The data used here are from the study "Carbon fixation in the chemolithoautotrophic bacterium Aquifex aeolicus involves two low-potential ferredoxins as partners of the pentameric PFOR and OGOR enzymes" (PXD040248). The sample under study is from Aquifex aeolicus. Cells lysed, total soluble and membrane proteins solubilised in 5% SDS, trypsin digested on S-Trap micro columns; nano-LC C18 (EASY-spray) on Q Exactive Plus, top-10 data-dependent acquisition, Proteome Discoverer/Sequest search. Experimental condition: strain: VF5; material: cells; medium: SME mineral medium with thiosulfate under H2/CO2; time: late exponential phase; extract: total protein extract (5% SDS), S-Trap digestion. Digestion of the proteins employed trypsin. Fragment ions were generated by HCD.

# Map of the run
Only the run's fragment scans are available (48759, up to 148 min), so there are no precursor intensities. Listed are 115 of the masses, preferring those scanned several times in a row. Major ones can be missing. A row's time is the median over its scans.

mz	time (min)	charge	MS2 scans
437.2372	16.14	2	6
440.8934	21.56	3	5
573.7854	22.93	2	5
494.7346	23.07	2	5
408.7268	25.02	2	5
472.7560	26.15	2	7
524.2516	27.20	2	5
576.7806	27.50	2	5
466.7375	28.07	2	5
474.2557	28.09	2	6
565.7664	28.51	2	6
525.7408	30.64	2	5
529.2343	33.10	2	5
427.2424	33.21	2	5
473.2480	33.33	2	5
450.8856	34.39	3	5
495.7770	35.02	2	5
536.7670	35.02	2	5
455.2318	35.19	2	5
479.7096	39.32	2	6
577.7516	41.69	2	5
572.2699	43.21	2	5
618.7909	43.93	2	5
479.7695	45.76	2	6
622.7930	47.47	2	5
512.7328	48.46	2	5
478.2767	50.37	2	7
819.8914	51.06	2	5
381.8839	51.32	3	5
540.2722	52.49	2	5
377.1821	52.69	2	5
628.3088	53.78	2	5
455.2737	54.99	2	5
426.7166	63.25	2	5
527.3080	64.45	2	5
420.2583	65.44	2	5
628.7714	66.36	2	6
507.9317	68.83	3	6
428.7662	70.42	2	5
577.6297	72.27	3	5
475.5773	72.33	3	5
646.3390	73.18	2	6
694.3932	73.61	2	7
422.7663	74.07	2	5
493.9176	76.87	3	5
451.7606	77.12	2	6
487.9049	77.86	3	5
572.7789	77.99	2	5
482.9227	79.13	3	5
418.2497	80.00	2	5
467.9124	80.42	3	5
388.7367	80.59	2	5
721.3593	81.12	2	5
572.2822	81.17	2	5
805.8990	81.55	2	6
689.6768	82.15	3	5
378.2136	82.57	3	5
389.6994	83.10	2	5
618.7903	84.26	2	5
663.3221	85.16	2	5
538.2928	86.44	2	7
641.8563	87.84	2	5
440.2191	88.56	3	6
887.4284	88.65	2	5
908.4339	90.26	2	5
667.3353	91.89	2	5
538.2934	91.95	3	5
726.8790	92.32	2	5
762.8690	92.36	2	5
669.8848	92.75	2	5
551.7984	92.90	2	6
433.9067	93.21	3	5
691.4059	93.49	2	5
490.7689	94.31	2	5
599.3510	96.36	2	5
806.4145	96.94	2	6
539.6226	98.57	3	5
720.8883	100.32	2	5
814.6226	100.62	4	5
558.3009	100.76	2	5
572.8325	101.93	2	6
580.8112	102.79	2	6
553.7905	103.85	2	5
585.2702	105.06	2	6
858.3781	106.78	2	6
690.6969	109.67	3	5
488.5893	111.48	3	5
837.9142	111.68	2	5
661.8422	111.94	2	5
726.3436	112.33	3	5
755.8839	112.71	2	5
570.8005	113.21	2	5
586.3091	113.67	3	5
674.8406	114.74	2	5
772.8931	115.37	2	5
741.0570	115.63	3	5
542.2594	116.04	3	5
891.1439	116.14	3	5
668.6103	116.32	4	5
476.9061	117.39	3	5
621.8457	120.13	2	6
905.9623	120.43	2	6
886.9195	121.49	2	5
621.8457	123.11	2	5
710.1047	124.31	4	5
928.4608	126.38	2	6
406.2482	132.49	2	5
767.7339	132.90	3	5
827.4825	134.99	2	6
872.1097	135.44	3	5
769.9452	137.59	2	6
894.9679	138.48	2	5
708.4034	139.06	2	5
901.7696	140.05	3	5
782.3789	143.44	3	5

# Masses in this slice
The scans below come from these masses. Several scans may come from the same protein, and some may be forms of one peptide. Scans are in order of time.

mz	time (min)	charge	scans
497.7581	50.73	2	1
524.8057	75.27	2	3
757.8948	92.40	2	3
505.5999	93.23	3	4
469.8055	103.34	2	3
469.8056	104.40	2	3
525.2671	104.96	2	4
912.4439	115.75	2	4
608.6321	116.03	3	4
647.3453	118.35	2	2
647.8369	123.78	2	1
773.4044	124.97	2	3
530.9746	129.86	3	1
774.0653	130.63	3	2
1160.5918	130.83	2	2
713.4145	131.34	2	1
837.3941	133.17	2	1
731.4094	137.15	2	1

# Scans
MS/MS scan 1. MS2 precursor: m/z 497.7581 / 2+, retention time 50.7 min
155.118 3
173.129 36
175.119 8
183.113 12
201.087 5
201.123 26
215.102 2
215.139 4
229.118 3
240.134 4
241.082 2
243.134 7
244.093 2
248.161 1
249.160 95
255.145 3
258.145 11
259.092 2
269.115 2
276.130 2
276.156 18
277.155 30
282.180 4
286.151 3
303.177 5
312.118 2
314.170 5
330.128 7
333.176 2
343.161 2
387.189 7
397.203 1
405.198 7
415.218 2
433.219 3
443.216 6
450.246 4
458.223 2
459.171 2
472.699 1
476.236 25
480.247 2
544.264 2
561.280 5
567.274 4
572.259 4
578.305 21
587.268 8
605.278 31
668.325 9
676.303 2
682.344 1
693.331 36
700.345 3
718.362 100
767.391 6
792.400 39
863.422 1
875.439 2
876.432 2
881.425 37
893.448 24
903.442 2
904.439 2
Peak identities: 276.156 y2 +EK; 405.198 y3 +E; 476.236 y4 +A; 605.278 y5 +E; 718.362 y6 +L; 881.425 y7 +Y; 277.155 b2 +LY; 258.145 y2-H2O; 387.189 y3-H2O; 458.223 y4-H2O; 587.268 y5-H2O; 700.345 y6-H2O; 863.422 y7-H2O; 249.160 a2; 201.087 int EA; 215.139 int LE-CO; 241.082 int EE-H2O; 243.134 int LE; 259.092 int EE; 312.118 int EAE-H2O; 314.170 int LEA; 330.128 int EAE; 443.216 int LEAE; 459.171 int EAEE
Best candidate: LYLEAEEK
Certainty: confident, 99%
Probably co-isolated: VTVDQFQR/2 at m/z 496.76, with 175.119 y1; 201.123 b2; 303.177 y2; 415.218 b4; 450.246 y3; 578.305 y4; 693.331 y5; 792.400 y6; 893.448 y7

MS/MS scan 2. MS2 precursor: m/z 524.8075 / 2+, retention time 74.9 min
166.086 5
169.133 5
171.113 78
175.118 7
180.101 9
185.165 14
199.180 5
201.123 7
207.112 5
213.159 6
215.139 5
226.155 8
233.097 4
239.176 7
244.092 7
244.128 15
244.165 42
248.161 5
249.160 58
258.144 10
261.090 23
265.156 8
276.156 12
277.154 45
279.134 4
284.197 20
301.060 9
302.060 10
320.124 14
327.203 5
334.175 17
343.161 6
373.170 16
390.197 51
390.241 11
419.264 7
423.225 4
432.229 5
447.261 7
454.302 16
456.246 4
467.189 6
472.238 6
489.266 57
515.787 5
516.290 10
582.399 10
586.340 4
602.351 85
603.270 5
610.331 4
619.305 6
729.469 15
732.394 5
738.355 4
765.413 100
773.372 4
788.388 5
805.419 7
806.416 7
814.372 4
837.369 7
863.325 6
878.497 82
Peak identities: 276.156 y2 +EK; 390.197 y3 +N; 489.266 y4 +V; 602.351 y5 +I; 765.413 y6 +Y; 878.497 y7 +L; 171.113 b2 +AV; 284.197 b3 +L; 447.261 b4 +Y; 258.144 y2-H2O; 373.170 y3-NH3; 472.238 y4-NH3; 419.264 a4; 516.290 prec-NH3++; 185.165 int VL-CO; 213.159 int VL; 244.092 int NE; 249.160 int LY-CO; 277.154 int LY; 327.203 int IVN; 343.161 int VNE; 390.241 int LYI; 456.246 int IVNE
Best candidate: AVLYIVNEK
Certainty: confident, 99%

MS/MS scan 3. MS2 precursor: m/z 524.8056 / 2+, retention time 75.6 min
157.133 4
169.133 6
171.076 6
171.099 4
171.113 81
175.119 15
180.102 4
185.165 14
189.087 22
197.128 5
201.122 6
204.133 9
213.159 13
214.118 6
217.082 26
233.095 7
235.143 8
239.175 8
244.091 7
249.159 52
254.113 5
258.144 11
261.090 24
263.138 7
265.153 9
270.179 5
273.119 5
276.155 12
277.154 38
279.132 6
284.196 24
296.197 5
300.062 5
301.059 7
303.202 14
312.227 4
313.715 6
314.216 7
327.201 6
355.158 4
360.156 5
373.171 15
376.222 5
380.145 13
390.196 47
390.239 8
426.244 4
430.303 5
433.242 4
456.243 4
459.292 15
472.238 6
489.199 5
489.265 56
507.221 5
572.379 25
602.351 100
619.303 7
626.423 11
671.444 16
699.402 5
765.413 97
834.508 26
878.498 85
Same precursor as scan 2. Shared peaks include that scan's b2, b3, y2, y3, y4, y5, y6 and y7.
Peak identities: 276.155 y2 +EK; 390.196 y3 +N; 489.265 y4 +V; 602.351 y5 +I; 765.413 y6 +Y; 878.498 y7 +L; 171.113 b2 +AV; 284.196 b3 +L; 258.144 y2-H2O; 373.171 y3-NH3; 472.238 y4-NH3; 185.165 int VL-CO; 213.159 int VL; 214.118 int VN; 244.091 int NE; 249.159 int LY-CO; 277.154 int LY; 327.201 int IVN; 376.222 int VLY; 390.239 int LYI; 456.243 int IVNE
Best candidate: AVLYIVNEK
Certainty: confident, 99%
Probably co-isolated: SEYVIGVVGK/2 at m/z 525.80, with 204.133 y2; 217.082 b2; 303.202 y3; 380.145 b3; 459.292 y5; 572.379 y6; 671.444 y7; 834.508 y8

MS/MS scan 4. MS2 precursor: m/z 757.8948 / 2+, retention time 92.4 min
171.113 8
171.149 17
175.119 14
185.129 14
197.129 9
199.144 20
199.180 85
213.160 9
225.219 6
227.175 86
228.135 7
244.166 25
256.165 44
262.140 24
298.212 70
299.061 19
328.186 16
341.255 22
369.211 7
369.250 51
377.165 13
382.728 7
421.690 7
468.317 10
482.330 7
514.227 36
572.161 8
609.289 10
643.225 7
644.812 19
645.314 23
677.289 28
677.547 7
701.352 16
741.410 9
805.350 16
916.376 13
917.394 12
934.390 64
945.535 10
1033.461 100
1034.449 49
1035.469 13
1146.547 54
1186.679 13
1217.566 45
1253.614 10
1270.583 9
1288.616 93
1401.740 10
Peak identities: 262.140 y2 +DK; 377.165 y3 +D; 514.227 y4 +H; 677.289 y5 +Y; 805.350 y6 +Q; 934.390 y7 +E; 1033.461 y8 +V; 1146.547 y9 +L; 1217.566 y10 +A; 609.289 y10++; 1288.616 y11 +A; 644.812 y11++; 701.352 y12++ +L; 227.175 b2 +IL; 298.212 b3 +A; 369.250 b4 +A; 482.330 b5 +L; 916.376 y7-H2O; 199.180 a2; 341.255 a4; 185.129 int LA; 213.160 int LV; 256.165 int LAA; 645.314 y11++ 13C
Best candidate: ILAALVEQYHDDK
Certainty: confident, 99%

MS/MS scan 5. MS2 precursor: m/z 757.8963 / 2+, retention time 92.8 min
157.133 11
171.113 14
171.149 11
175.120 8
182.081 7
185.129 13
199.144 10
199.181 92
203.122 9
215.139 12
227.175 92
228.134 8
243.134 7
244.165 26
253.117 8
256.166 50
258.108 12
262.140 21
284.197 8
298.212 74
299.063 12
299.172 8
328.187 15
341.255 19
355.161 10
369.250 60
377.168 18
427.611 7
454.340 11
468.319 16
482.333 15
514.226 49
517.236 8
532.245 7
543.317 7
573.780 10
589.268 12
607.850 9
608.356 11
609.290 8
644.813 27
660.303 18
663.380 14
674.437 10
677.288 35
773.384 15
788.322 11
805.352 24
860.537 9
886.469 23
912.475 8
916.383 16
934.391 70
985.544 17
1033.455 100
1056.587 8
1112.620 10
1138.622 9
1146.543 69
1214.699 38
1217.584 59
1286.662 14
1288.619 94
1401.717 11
Same precursor as scan 4 and at about the same time. Recurring here: that scan's y6, y7, y8, y9, y10, y10++, y11 and y11++.
Peak identities: 262.140 y2 +DK; 377.168 y3 +D; 514.226 y4 +H; 677.288 y5 +Y; 805.352 y6 +Q; 934.391 y7 +E; 1033.455 y8 +V; 517.236 y8++; 1146.543 y9 +L; 573.780 y9++; 1217.584 y10 +A; 609.290 y10++; 1288.619 y11 +A; 644.813 y11++; 1401.717 y12 +L; 227.175 b2 +IL; 298.212 b3 +A; 369.250 b4 +A; 482.333 b5 +L; 1138.622 b10; 788.322 y6-NH3; 916.383 y7-H2O; 199.181 a2; 341.255 a4; 454.340 a5; 157.133 int LA-CO; 185.129 int LA; 256.166 int LAA; 258.108 int EQ; 284.197 int ALV
Best candidate: ILAALVEQYHDDK
Certainty: confident, 99%

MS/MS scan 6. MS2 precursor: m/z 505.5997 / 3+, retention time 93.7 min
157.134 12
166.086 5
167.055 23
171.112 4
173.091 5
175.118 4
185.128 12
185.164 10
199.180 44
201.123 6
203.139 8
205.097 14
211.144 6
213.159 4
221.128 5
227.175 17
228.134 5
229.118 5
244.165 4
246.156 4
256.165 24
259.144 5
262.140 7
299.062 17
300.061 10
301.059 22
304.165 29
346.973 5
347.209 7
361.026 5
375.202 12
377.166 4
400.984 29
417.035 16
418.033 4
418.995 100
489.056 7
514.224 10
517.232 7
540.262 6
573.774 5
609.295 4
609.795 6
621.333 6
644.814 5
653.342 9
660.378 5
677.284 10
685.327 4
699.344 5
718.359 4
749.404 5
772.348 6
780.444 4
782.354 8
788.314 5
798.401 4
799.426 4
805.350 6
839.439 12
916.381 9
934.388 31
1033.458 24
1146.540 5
Same neutral mass as scan 5, in a different charge state. The peaks in common include scan 5's y6, y7, y8, y8++, y9, y9++, y10++ and y11++.
Peak identities: 262.140 y2 +DK; 377.166 y3 +D; 514.224 y4 +H; 677.284 y5 +Y; 805.350 y6 +Q; 934.388 y7 +E; 1033.458 y8 +V; 517.232 y8++; 1146.540 y9 +L; 573.774 y9++; 609.295 y10++ +A; 644.814 y11++ +A; 227.175 b2 +IL; 788.314 y6-NH3; 916.381 y7-H2O; 199.180 a2; 256.165 int LAA; 609.795 y10++ 13C
Best candidate: ILAALVEQYHDDK
Certainty: confident, 99%

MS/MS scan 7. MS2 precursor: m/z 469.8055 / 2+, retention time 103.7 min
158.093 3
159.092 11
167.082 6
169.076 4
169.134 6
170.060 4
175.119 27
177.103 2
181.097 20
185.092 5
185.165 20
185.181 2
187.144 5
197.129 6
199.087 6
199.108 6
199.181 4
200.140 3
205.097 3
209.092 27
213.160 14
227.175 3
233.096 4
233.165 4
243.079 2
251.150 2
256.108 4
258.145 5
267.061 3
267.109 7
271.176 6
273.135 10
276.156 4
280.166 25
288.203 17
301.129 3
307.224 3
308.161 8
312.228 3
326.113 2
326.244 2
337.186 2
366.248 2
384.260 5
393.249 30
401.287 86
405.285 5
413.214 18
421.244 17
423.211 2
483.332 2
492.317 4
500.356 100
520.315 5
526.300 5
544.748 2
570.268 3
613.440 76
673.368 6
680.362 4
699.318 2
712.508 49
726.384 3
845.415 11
Peak identities: 175.119 y1 +R; 288.203 y2 +I; 401.287 y3 +L; 500.356 y4 +V; 613.440 y5 +L; 307.224 y5++; 712.508 y6 +V; 405.285 y7++ +P; 158.093 y1-NH3; 271.176 y2-NH3; 384.260 y3-NH3; 483.332 y4-NH3; 209.092 b2-H2O; 308.161 b3-H2O; 421.244 b4-H2O; 520.315 b5-H2O; 199.108 a2; 169.134 int PV-CO; 185.165 int VL-CO; 197.129 int PV; 199.181 int LI-CO; 213.160 int VL; 227.175 int LI; 312.228 int VLV; 326.244 int LVL
Best candidate: EPVLVLIR
Certainty: confident, 99%

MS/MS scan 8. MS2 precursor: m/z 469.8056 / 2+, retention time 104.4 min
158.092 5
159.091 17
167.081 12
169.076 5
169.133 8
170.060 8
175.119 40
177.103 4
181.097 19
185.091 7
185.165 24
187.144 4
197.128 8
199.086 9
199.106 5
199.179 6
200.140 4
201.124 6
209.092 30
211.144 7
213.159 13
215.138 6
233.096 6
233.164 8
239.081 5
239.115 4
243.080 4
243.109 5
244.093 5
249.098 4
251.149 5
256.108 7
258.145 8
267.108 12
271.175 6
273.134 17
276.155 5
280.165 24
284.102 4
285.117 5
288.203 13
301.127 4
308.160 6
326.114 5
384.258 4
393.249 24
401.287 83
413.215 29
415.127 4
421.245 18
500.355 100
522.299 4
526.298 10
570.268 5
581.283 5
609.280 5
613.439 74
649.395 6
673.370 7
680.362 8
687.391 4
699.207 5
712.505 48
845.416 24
The same precursor as scan 7. Shared peaks include scan 7's y1, y2, y3, y4, y5 and y6.
Peak identities: 175.119 y1 +R; 288.203 y2 +I; 401.287 y3 +L; 500.355 y4 +V; 613.439 y5 +L; 712.505 y6 +V; 158.092 y1-NH3; 271.175 y2-NH3; 384.258 y3-NH3; 209.092 b2-H2O; 308.160 b3-H2O; 421.245 b4-H2O; 199.106 a2; 169.133 int PV-CO; 185.165 int VL-CO; 197.128 int PV; 213.159 int VL
Best candidate: EPVLVLIR
Certainty: confident, 99%

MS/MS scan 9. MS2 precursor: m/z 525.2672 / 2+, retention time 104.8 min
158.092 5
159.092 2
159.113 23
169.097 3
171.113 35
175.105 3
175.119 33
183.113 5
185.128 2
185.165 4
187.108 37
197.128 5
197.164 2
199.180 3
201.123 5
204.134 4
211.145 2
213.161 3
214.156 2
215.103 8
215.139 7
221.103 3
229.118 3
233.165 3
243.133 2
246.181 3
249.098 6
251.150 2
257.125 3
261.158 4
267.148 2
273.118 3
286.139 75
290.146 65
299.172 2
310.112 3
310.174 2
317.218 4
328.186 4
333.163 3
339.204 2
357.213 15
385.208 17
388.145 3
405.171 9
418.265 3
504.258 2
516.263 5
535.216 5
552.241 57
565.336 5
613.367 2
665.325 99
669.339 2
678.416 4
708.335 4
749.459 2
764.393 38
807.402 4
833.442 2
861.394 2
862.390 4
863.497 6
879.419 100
Peak identities: 175.119 y1 +R; 290.146 y2 +D; 405.171 y3 +D; 552.241 y4 +F; 665.325 y5 +I; 333.163 y5++; 764.393 y6 +V; 879.419 y7 +D; 171.113 b2 +GI; 286.139 b3 +D; 385.208 b4 +V; 158.092 y1-NH3; 273.118 y2-NH3; 388.145 y3-NH3; 535.216 y4-NH3; 862.390 y7-NH3; 357.213 a4; 516.263 prec-H2O++; 185.165 int VI-CO; 187.108 int DV-CO; 201.123 int ID-CO; 213.161 int VI; 215.103 int DV; 229.118 int ID; 233.165 int IF-CO; 261.158 int IF; 328.186 int IDV
Best candidate: GIDVIFDDR
Certainty: confident, 99%

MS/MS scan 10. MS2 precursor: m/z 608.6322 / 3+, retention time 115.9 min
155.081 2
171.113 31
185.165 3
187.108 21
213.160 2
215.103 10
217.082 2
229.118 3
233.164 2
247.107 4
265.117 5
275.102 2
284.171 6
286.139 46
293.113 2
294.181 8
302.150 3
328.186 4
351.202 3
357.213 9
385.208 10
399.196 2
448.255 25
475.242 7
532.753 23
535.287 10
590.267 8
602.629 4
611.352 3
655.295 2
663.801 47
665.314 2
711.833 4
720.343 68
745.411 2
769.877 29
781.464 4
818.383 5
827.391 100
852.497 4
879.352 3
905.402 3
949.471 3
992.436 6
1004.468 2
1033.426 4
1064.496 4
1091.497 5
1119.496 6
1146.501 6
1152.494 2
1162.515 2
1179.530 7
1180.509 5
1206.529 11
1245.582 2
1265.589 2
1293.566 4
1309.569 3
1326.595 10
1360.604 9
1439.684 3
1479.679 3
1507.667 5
Against scan 9, this peptide measures about 774.35 Da heavier. Shared peaks include that scan's b2, b3 and b4. Shifted by that mass: scan 9's y1 to 949.471 (y8 here), y2 to 1064.496 (y9 here), y3 to 1179.530 (y10 here), y4 to 1326.595 (y11 here), y5 to 1439.684 (y12 here).
Peak identities: 294.181 y2 +FK; 351.202 y3 +G; 448.255 y4 +P; 535.287 y5 +S; 949.471 y8 +REE; 475.242 y8++; 1064.496 y9 +D; 532.753 y9++; 1179.530 y10 +D; 590.267 y10++; 1326.595 y11 +F; 663.801 y11++; 1439.684 y12 +I; 720.343 y12++; 769.877 y13++ +V; 827.391 y14++ +D; 171.113 b2 +GI; 286.139 b3 +D; 385.208 b4 +V; 1309.569 y11-NH3; 711.833 y12-NH3++; 818.383 y14-H2O++; 357.213 a4; 602.629 prec-H2O+++; 155.081 int PG; 185.165 int VI-CO; 187.108 int DV-CO; 213.160 int VI; 215.103 int DV; 217.082 int ES; 229.118 int ID; 302.150 int PGF; 328.186 int IDV
Best candidate: GIDVIFDDREESPGFK
Certainty: confident, 99%

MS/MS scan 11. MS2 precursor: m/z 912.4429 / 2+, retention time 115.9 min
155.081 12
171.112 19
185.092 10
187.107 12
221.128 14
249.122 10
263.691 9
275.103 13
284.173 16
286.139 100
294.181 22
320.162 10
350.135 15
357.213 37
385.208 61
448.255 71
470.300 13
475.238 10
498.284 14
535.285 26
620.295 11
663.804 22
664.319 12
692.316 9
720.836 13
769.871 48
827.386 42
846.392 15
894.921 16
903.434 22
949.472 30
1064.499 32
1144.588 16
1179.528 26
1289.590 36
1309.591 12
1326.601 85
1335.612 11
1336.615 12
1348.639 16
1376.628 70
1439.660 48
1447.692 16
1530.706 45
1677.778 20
Same neutral mass as scan 10, in a different charge state and at about the same time. Shared peaks include that scan's y8++, y9, y10, y11, y11++, y12, y13++ and y14++.
Peak identities: 294.181 y2 +FK; 448.255 y4 +PG; 535.285 y5 +S; 664.319 y6 +E; 949.472 y8 +RE; 475.238 y8++; 1064.499 y9 +D; 1179.528 y10 +D; 1326.601 y11 +F; 663.804 y11++; 1439.660 y12 +I; 769.871 y13++ +V; 827.386 y14++ +D; 171.112 b2 +GI; 286.139 b3 +D; 385.208 b4 +V; 498.284 b5 +I; 1289.590 b11; 1376.628 b12 +S; 1530.706 b14 +PG; 1677.778 b15 +F; 357.213 a4; 470.300 a5; 1348.639 a12; 903.434 prec-H2O++; 155.081 int PG; 185.092 int SP
Best candidate: GIDVIFDDREESPGFK
Certainty: confident, 99%

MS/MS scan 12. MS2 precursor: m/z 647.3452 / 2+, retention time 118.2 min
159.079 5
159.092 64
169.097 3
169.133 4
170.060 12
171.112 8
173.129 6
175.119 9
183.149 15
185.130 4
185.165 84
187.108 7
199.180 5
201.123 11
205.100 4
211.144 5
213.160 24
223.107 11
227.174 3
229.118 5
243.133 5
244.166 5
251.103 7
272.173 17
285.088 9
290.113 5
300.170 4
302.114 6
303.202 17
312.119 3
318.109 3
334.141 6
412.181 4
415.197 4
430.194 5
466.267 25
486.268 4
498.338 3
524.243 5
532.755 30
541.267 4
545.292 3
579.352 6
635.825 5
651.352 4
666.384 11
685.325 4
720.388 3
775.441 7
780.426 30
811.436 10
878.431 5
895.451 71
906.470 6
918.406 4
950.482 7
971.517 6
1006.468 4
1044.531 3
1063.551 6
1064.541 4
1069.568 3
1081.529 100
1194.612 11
Peak identities: 303.202 y3 +GVK; 466.267 y4 +Y; 579.352 y5 +L; 666.384 y6 +S; 780.426 y7 +N; 895.451 y8 +D; 1081.529 y9 +W; 541.267 y9++; 1194.612 y10 +L; 213.160 b2 +VL; 878.431 y8-NH3; 532.755 y9-NH3++; 185.165 a2; 173.129 int SL-CO; 201.123 int SL; 272.173 int LW-CO; 300.170 int LW; 302.114 int WD; 415.197 int LWD; 430.194 int DNSL; 159.092 Imm-W
Best candidate: VLWDNSLYGVK
Certainty: confident, 99%

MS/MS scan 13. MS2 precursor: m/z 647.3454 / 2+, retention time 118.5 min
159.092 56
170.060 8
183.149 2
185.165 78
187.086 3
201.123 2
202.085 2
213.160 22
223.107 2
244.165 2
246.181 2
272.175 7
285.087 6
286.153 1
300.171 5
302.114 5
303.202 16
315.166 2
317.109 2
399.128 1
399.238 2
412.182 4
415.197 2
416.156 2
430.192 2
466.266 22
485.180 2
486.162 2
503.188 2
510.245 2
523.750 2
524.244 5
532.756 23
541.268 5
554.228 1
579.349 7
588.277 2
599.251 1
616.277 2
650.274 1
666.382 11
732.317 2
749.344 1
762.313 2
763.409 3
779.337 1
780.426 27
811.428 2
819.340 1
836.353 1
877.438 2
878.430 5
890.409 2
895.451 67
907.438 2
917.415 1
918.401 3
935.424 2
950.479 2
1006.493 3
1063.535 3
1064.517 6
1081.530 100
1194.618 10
Same precursor as scan 12 and at about the same time. Shared peaks include that scan's y4, y5, y6, y7, y8, y9, y9++ and y10.
Peak identities: 246.181 y2 +VK; 303.202 y3 +G; 466.266 y4 +Y; 579.349 y5 +L; 666.382 y6 +S; 780.426 y7 +N; 895.451 y8 +D; 1081.530 y9 +W; 541.268 y9++; 1194.618 y10 +L; 213.160 b2 +VL; 399.238 b3 +W; 877.438 y8-H2O; 878.430 y8-NH3; 532.756 y9-NH3++; 185.165 a2; 201.123 int SL; 272.175 int LW-CO; 300.171 int LW; 302.114 int WD; 315.166 int NSL; 317.109 int DNS; 415.197 int LWD; 416.156 int WDN; 430.192 int DNSL; 503.188 int WDNS; 159.092 Imm-W
Best candidate: VLWDNSLYGVK
Certainty: confident, 99%

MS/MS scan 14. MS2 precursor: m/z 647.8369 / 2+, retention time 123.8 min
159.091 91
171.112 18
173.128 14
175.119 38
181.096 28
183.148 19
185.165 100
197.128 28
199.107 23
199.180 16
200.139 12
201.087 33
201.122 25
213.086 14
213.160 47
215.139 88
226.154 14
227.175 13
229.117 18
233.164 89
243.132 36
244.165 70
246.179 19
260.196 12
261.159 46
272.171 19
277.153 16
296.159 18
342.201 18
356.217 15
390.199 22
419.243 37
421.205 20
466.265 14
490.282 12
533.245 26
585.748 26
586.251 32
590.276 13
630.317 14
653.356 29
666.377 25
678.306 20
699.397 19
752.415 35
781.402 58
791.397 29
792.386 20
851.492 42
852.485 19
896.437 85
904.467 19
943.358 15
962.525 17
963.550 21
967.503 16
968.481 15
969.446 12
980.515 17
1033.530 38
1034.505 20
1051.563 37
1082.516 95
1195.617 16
Against scan 13, the neutral mass is about 0.98 Da heavier. Shared peaks include that scan's b2, y2, y4 and y6. Moved by the same mass: that scan's y7 to 781.402, y8 to 896.437, y9 to 1082.516, y10 to 1195.617.
Peak identities: 246.179 y2 +VK; 466.265 y4 +YG; 666.377 y6 +SL; 781.402 y7 +N[Deamidated]; 896.437 y8 +D; 1082.516 y9 +W; 1195.617 y10 +L; 213.160 b2 +VL; 533.245 y9-NH3++; 185.165 a2; 421.205 int SLYG; 159.091 Imm-W
Best candidate: VLWDN[Deamidated]SLYGVK
Certainty: confident, 98%

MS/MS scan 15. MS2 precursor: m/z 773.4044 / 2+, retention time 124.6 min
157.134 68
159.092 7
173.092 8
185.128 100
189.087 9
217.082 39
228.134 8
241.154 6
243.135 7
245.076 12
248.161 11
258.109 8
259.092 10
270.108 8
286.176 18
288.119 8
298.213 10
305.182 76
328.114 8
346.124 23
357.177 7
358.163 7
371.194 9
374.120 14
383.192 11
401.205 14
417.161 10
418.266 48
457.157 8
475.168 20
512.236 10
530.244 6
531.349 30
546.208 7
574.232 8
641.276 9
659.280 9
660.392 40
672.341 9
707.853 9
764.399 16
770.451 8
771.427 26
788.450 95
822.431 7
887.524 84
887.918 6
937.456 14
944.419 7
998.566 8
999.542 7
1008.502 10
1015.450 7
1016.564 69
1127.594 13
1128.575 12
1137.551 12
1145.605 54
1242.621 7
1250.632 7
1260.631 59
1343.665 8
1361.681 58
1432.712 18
Peak identities: 248.161 y2 +TK; 305.182 y3 +G; 418.266 y4 +L; 531.349 y5 +L; 660.392 y6 +E; 788.450 y7 +Q; 887.524 y8 +V; 1016.564 y9 +E; 1145.605 y10 +E; 1260.631 y11 +D; 1361.681 y12 +T; 1432.712 y13 +A; 185.128 b2 +LA; 286.176 b3 +T; 401.205 b4 +D; 530.244 b5 +E; 1015.450 b9; 771.427 y7-NH3; 999.542 y9-NH3; 1127.594 y10-H2O; 1128.575 y10-NH3; 1242.621 y11-H2O; 1343.665 y12-H2O; 672.341 y12-H2O++; 707.853 y13-H2O++; 383.192 b4-H2O; 512.236 b5-H2O; 641.276 b6-H2O; 157.134 a2; 764.399 prec-H2O++; 173.092 int AT; 189.087 int TD-CO; 217.082 int TD; 228.134 int VQ; 243.135 int EL; 245.076 int DE; 258.109 int QE; 259.092 int EE; 270.108 int ATD-H2O; 288.119 int ATD; 328.114 int TDE-H2O; 346.124 int TDE; 357.177 int EVQ; 358.163 int EEV; 371.194 int QEL; 374.120 int DEE; 417.161 int ATDE; 475.168 int TDEE
Best candidate: LATDEEVQELLGTK
Certainty: confident, 99%

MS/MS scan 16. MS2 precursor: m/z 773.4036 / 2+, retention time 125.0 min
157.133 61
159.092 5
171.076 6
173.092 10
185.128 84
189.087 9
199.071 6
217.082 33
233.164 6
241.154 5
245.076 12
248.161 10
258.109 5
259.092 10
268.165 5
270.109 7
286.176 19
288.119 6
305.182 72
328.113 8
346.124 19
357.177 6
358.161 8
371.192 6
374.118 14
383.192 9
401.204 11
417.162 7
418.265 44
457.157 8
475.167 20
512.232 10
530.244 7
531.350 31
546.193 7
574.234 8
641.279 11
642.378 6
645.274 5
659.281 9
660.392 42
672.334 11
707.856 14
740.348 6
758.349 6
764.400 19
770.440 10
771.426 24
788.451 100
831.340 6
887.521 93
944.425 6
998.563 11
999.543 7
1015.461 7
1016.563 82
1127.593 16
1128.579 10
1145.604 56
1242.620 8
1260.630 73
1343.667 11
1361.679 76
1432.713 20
The same precursor as scan 15 and at about the same time. Shared peaks include that scan's y6, y7, y8, y9, y10, y11, y12 and y13.
Peak identities: 248.161 y2 +TK; 305.182 y3 +G; 418.265 y4 +L; 531.350 y5 +L; 660.392 y6 +E; 788.451 y7 +Q; 887.521 y8 +V; 1016.563 y9 +E; 1145.604 y10 +E; 1260.630 y11 +D; 1361.679 y12 +T; 1432.713 y13 +A; 185.128 b2 +LA; 286.176 b3 +T; 401.204 b4 +D; 530.244 b5 +E; 659.281 b6 +E; 758.349 b7 +V; 1015.461 b9 +QE; 642.378 y6-H2O; 770.440 y7-H2O; 771.426 y7-NH3; 999.543 y9-NH3; 1127.593 y10-H2O; 1128.579 y10-NH3; 1242.620 y11-H2O; 1343.667 y12-H2O; 672.334 y12-H2O++; 707.856 y13-H2O++; 268.165 b3-H2O; 383.192 b4-H2O; 512.232 b5-H2O; 641.279 b6-H2O; 740.348 b7-H2O; 157.133 a2; 764.400 prec-H2O++; 173.092 int AT; 189.087 int TD-CO; 199.071 int TD-H2O; 217.082 int TD; 245.076 int DE; 258.109 int QE; 259.092 int EE; 270.109 int ATD-H2O; 288.119 int ATD; 328.113 int TDE-H2O; 346.124 int TDE; 357.177 int EVQ; 358.161 int EEV; 371.192 int QEL; 374.118 int DEE; 417.162 int ATDE; 475.167 int TDEE
Best candidate: LATDEEVQELLGTK
Certainty: confident, 99%

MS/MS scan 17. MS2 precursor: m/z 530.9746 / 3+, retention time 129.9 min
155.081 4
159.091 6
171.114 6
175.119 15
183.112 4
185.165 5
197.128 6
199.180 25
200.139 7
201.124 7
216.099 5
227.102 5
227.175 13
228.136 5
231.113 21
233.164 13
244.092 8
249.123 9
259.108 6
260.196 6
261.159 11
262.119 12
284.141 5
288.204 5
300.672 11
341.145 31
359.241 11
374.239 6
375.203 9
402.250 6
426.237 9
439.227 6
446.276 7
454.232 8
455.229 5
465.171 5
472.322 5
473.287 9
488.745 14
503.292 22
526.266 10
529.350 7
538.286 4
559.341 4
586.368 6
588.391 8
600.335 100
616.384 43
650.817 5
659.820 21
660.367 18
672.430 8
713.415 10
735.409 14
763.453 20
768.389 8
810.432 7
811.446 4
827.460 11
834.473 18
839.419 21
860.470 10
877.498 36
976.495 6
Peak identities: 260.196 y2 +IK; 374.239 y3 +N; 600.335 y5 +PE; 300.672 y5++; 713.415 y6 +L; 827.460 y7 +N; 446.276 b4; 503.292 b5 +G; 616.384 b6 +I; 763.453 b7 +F; 877.498 b8 +N; 810.432 y7-NH3; 860.470 b8-NH3; 588.391 a6; 341.145 int PEN; 375.203 int IFN; 454.232 int NLPE
Best candidate: KGFIGIFNLPENIK at M+1
Certainty: confident, 99%

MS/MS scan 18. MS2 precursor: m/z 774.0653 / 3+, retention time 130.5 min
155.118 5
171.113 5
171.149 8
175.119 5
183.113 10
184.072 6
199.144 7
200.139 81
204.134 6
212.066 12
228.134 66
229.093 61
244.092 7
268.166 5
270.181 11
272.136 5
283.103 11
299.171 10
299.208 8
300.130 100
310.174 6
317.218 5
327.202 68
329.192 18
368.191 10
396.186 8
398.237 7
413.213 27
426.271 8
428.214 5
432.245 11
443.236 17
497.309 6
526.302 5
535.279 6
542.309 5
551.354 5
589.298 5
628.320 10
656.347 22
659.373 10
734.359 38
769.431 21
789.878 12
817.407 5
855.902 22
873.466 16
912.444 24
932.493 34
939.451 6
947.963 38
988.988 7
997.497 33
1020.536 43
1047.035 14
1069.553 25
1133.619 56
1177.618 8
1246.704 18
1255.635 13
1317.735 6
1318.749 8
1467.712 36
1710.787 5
Peak identities: 175.119 y1 +R; 329.192 y3 +PG; 443.236 y4 +N; 542.309 y5 +V; 656.347 y6 +N; 769.431 y7 +I; 932.493 y8 +Y; 1069.553 y9 +H; 535.279 y9++; 1255.635 y10 +W; 628.320 y10++; 1467.712 y12 +PD; 734.359 y12++; 1710.787 y14 +NE; 855.902 y14++; 912.444 y15++ +L; 947.963 y16++ +A; 997.497 y17++ +V; 1047.035 y18++ +V; 228.134 b2 +NL; 327.202 b3 +V; 426.271 b4 +V; 497.309 b5 +A; 789.878 y13-H2O++; 939.451 y16-NH3++; 988.988 y17-NH3++; 310.174 b3-NH3; 200.139 a2; 299.208 a3; 171.113 int VA; 171.149 int VV-CO; 199.144 int VV; 244.092 int NE; 270.181 int VVA; 299.171 int ALN; 368.191 int VNPG; 398.237 int VALN; 428.214 int ALNE
Best candidate: NLVVALNEPDWHYINVNPGR
Certainty: confident, 99%
Probably co-isolated: NNAIIFVDNIDLGK/2 at m/z 773.41, with 204.134 y2; 229.093 b2; 300.130 b3; 317.218 y3; 413.213 b4; 432.245 y4; 526.302 b5; 659.373 y6; 873.466 y8; 1020.536 y9; 1133.619 y10; 1246.704 y11; 1317.735 y12

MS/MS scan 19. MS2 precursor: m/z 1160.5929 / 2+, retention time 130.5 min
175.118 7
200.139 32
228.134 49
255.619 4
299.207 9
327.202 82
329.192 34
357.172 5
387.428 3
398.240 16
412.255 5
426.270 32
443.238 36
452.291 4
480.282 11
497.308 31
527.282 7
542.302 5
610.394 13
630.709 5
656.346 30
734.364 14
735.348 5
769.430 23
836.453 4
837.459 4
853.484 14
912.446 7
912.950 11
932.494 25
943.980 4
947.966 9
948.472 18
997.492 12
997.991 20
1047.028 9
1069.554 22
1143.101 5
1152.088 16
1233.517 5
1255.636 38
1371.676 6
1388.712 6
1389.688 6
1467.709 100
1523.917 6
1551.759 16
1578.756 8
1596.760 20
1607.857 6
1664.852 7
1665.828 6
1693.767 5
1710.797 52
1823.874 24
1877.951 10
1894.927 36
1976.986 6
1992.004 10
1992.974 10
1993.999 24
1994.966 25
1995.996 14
Same neutral mass as scan 18, at another charge and at about the same time. Recurring here: that scan's y10, y12, y12++, y14, y15++, y16++, y17++ and y18++.
Peak identities: 175.118 y1 +R; 329.192 y3 +PG; 443.238 y4 +N; 542.302 y5 +V; 656.346 y6 +N; 769.430 y7 +I; 932.494 y8 +Y; 1069.554 y9 +H; 1255.636 y10 +W; 1467.709 y12 +PD; 734.364 y12++; 1596.760 y13 +E; 1710.797 y14 +N; 1823.874 y15 +L; 912.446 y15++; 1894.927 y16 +A; 947.966 y16++; 1993.999 y17 +V; 997.492 y17++; 1047.028 y18++ +V; 228.134 b2 +NL; 327.202 b3 +V; 426.270 b4 +V; 497.308 b5 +A; 610.394 b6 +L; 853.484 b8 +NE; 1388.712 b12; 1551.759 b13 +Y; 1664.852 b14 +I; 1877.951 b16 +NV; 1992.004 b17 +N; 1578.756 y13-H2O; 1693.767 y14-NH3; 1976.986 y17-NH3; 480.282 b5-NH3; 836.453 b8-NH3; 1371.676 b12-NH3; 200.139 a2; 299.207 a3; 1152.088 prec-NH3++; 398.240 int VALN; 837.459 b8-NH3 13C; 912.950 y15++ 13C; 948.472 y16++ 13C; 997.991 y17++ 13C
Best candidate: NLVVALNEPDWHYINVNPGR
Certainty: confident, 99%

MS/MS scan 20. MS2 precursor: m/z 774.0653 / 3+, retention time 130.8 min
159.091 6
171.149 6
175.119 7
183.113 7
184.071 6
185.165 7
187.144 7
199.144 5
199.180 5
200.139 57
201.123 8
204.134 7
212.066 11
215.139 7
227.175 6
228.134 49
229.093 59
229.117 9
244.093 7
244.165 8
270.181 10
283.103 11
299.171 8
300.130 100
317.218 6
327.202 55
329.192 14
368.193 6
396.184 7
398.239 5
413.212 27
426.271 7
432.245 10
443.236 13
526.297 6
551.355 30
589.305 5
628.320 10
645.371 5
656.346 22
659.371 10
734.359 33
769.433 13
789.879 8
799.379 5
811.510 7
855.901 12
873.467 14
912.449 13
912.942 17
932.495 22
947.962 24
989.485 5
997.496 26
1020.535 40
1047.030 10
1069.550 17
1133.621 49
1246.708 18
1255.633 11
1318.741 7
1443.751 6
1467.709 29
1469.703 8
The same precursor as scan 18 and at about the same time. The peaks in common include that scan's y10++, y12, y12++, y14++, y15++, y16++, y17++ and y18++.
Peak identities: 175.119 y1 +R; 329.192 y3 +PG; 443.236 y4 +N; 656.346 y6 +NV; 769.433 y7 +I; 932.495 y8 +Y; 1069.550 y9 +H; 1255.633 y10 +W; 628.320 y10++; 1467.709 y12 +PD; 734.359 y12++; 855.901 y14++ +NE; 912.449 y15++ +L; 947.962 y16++ +A; 997.496 y17++ +V; 1047.030 y18++ +V; 228.134 b2 +NL; 327.202 b3 +V; 426.271 b4 +V; 789.879 y13-H2O++; 200.139 a2; 171.149 int VV-CO; 199.144 int VV; 244.093 int NE; 270.181 int VVA; 299.171 int ALN; 368.193 int VNPG; 398.239 int VALN; 159.091 Imm-W
Best candidate: NLVVALNEPDWHYINVNPGR
Certainty: confident, 99%
Probably co-isolated: NNAIIFVDNIDLGK/2 at m/z 773.42, with 204.134 y2; 229.093 b2; 300.130 b3; 317.218 y3; 413.212 b4; 432.245 y4; 526.297 b5; 659.371 y6; 873.467 y8; 1020.535 y9; 1133.621 y10; 1246.708 y11

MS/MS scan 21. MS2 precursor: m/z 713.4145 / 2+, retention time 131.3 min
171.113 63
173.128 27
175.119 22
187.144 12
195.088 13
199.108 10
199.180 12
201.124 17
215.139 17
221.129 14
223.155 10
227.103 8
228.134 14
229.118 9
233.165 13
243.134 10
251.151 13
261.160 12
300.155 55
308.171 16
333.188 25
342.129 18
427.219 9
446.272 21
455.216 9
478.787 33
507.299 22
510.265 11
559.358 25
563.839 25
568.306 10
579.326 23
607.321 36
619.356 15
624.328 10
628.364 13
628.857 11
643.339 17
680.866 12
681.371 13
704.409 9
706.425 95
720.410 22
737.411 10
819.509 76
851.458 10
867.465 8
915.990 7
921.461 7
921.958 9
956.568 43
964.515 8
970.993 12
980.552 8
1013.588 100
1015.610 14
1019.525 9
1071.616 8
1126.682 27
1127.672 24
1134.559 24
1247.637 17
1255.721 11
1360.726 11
Peak identities: 175.119 y1 +R; 333.188 y3 +GT; 446.272 y4 +L; 559.358 y5 +L; 706.425 y6 +F; 819.509 y7 +I; 956.568 y8 +H; 478.787 y8++; 1013.588 y9 +G; 507.299 y9++; 1126.682 y10 +L; 563.839 y10++; 1255.721 y11 +E; 628.364 y11++; 171.113 b2 +GL; 300.155 b3 +E; 607.321 b6 +LGH; 720.410 b7 +I; 867.465 b8 +F; 980.552 b9 +L; 619.356 y11-H2O++; 579.326 a6; 704.409 prec-H2O++; 195.088 int GH; 215.139 int LE-CO; 223.155 int HI-CO; 233.165 int IF-CO; 243.134 int LE; 251.151 int HI; 261.160 int IF; 308.171 int LGH
Best candidate: GLELGHIFLLGTR
Certainty: confident, 99%

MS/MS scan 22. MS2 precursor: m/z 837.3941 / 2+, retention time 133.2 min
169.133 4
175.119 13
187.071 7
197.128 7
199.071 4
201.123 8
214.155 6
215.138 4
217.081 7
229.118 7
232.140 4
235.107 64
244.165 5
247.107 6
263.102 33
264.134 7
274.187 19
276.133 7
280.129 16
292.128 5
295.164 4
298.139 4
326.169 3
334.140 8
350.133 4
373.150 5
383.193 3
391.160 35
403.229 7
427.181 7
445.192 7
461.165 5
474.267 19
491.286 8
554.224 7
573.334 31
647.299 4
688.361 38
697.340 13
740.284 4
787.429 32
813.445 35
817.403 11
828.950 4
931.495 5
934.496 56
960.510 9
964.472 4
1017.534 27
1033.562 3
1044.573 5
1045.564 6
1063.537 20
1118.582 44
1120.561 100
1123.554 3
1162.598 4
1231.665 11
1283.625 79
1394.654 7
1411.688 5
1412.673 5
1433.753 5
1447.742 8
Peak identities: 175.119 y1 +R; 274.187 y2 +V; 403.229 y3 +E; 474.267 y4 +A; 573.334 y5 +V; 688.361 y6 +D; 787.429 y7 +V; 934.496 y8 +F; 1063.537 y9 +E; 1120.561 y10 +G; 1283.625 y11 +Y; 1411.688 y12 +Q; 263.102 b2 +DF; 391.160 b3 +Q; 554.224 b4 +Y; 740.284 b6 +GE; 1394.654 y12-NH3; 697.340 y12-H2O++; 373.150 b3-H2O; 235.107 a2; 187.071 int GE; 201.123 int EV-CO; 229.118 int EV; 264.134 int QY-CO; 276.133 int FQ; 292.128 int QY; 334.140 int GEF; 350.133 int YGE
Best candidate: DFQYGEFVDVAEVR
Certainty: confident, 99%

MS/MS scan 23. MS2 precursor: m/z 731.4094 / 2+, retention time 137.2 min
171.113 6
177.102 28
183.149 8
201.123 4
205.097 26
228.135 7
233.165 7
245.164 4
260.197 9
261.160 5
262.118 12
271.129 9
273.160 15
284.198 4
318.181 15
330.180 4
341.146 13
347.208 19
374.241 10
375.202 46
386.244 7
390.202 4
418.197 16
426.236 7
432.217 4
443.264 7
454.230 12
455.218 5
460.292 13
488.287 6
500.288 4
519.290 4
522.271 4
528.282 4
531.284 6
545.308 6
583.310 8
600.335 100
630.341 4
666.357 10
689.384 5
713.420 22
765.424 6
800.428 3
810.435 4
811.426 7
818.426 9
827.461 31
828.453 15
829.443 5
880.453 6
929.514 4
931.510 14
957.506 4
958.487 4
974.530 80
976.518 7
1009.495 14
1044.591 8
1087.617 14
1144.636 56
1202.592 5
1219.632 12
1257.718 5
Peak identities: 260.197 y2 +IK; 374.241 y3 +N; 600.335 y5 +PE; 713.420 y6 +L; 827.461 y7 +N; 974.530 y8 +F; 1087.617 y9 +I; 1144.636 y10 +G; 1257.718 y11 +I; 205.097 b2 +GF; 318.181 b3 +I; 375.202 b4 +G; 488.287 b5 +I; 583.310 y5-NH3; 810.435 y7-NH3; 957.506 y8-NH3; 177.102 a2; 347.208 a4; 460.292 a5; 171.113 int IG; 228.135 int NL; 233.165 int FI-CO; 261.160 int FI; 262.118 int FN; 284.198 int IGI; 341.146 int PEN; 454.230 int NLPE
Best candidate: GFIGIFNLPENIK
Certainty: confident, 99%

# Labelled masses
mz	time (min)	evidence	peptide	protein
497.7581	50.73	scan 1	LYLEAEEK	proS
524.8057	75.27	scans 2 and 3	AVLYIVNEK	proS
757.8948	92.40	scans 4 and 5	ILAALVEQYHDDK	proS
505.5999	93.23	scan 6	ILAALVEQYHDDK	proS
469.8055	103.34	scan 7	EPVLVLIR	proS
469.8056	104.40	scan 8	EPVLVLIR	proS
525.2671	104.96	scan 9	GIDVIFDDR	proS
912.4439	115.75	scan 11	GIDVIFDDREESPGFK	proS
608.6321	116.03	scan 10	GIDVIFDDREESPGFK	proS
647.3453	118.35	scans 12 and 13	VLWDNSLYGVK	proS
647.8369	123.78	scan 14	VLWDN[Deamidated]SLYGVK	proS
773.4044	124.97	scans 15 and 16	LATDEEVQELLGTK	proS
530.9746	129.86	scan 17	KGFIGIFNLPENIK at M+1	proS
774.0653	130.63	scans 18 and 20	NLVVALNEPDWHYINVNPGR	proS
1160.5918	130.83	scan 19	NLVVALNEPDWHYINVNPGR	proS
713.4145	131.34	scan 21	GLELGHIFLLGTR	proS
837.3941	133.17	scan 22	DFQYGEFVDVAEVR	proS
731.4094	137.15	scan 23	GFIGIFNLPENIK	proS

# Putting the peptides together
- Scans 1, 2, 3, 4, 5, 6, 7, 8, 9, 10, 11, 12, 13, 14, 15, 16, 17, 18, 19, 20, 21, 22 and 23: 13 peptides of Proline--tRNA ligase (proS, O66690). These scans cover residues 279-295, 316-388, 405-417, 448-460 and 492-515 of its 570 residues.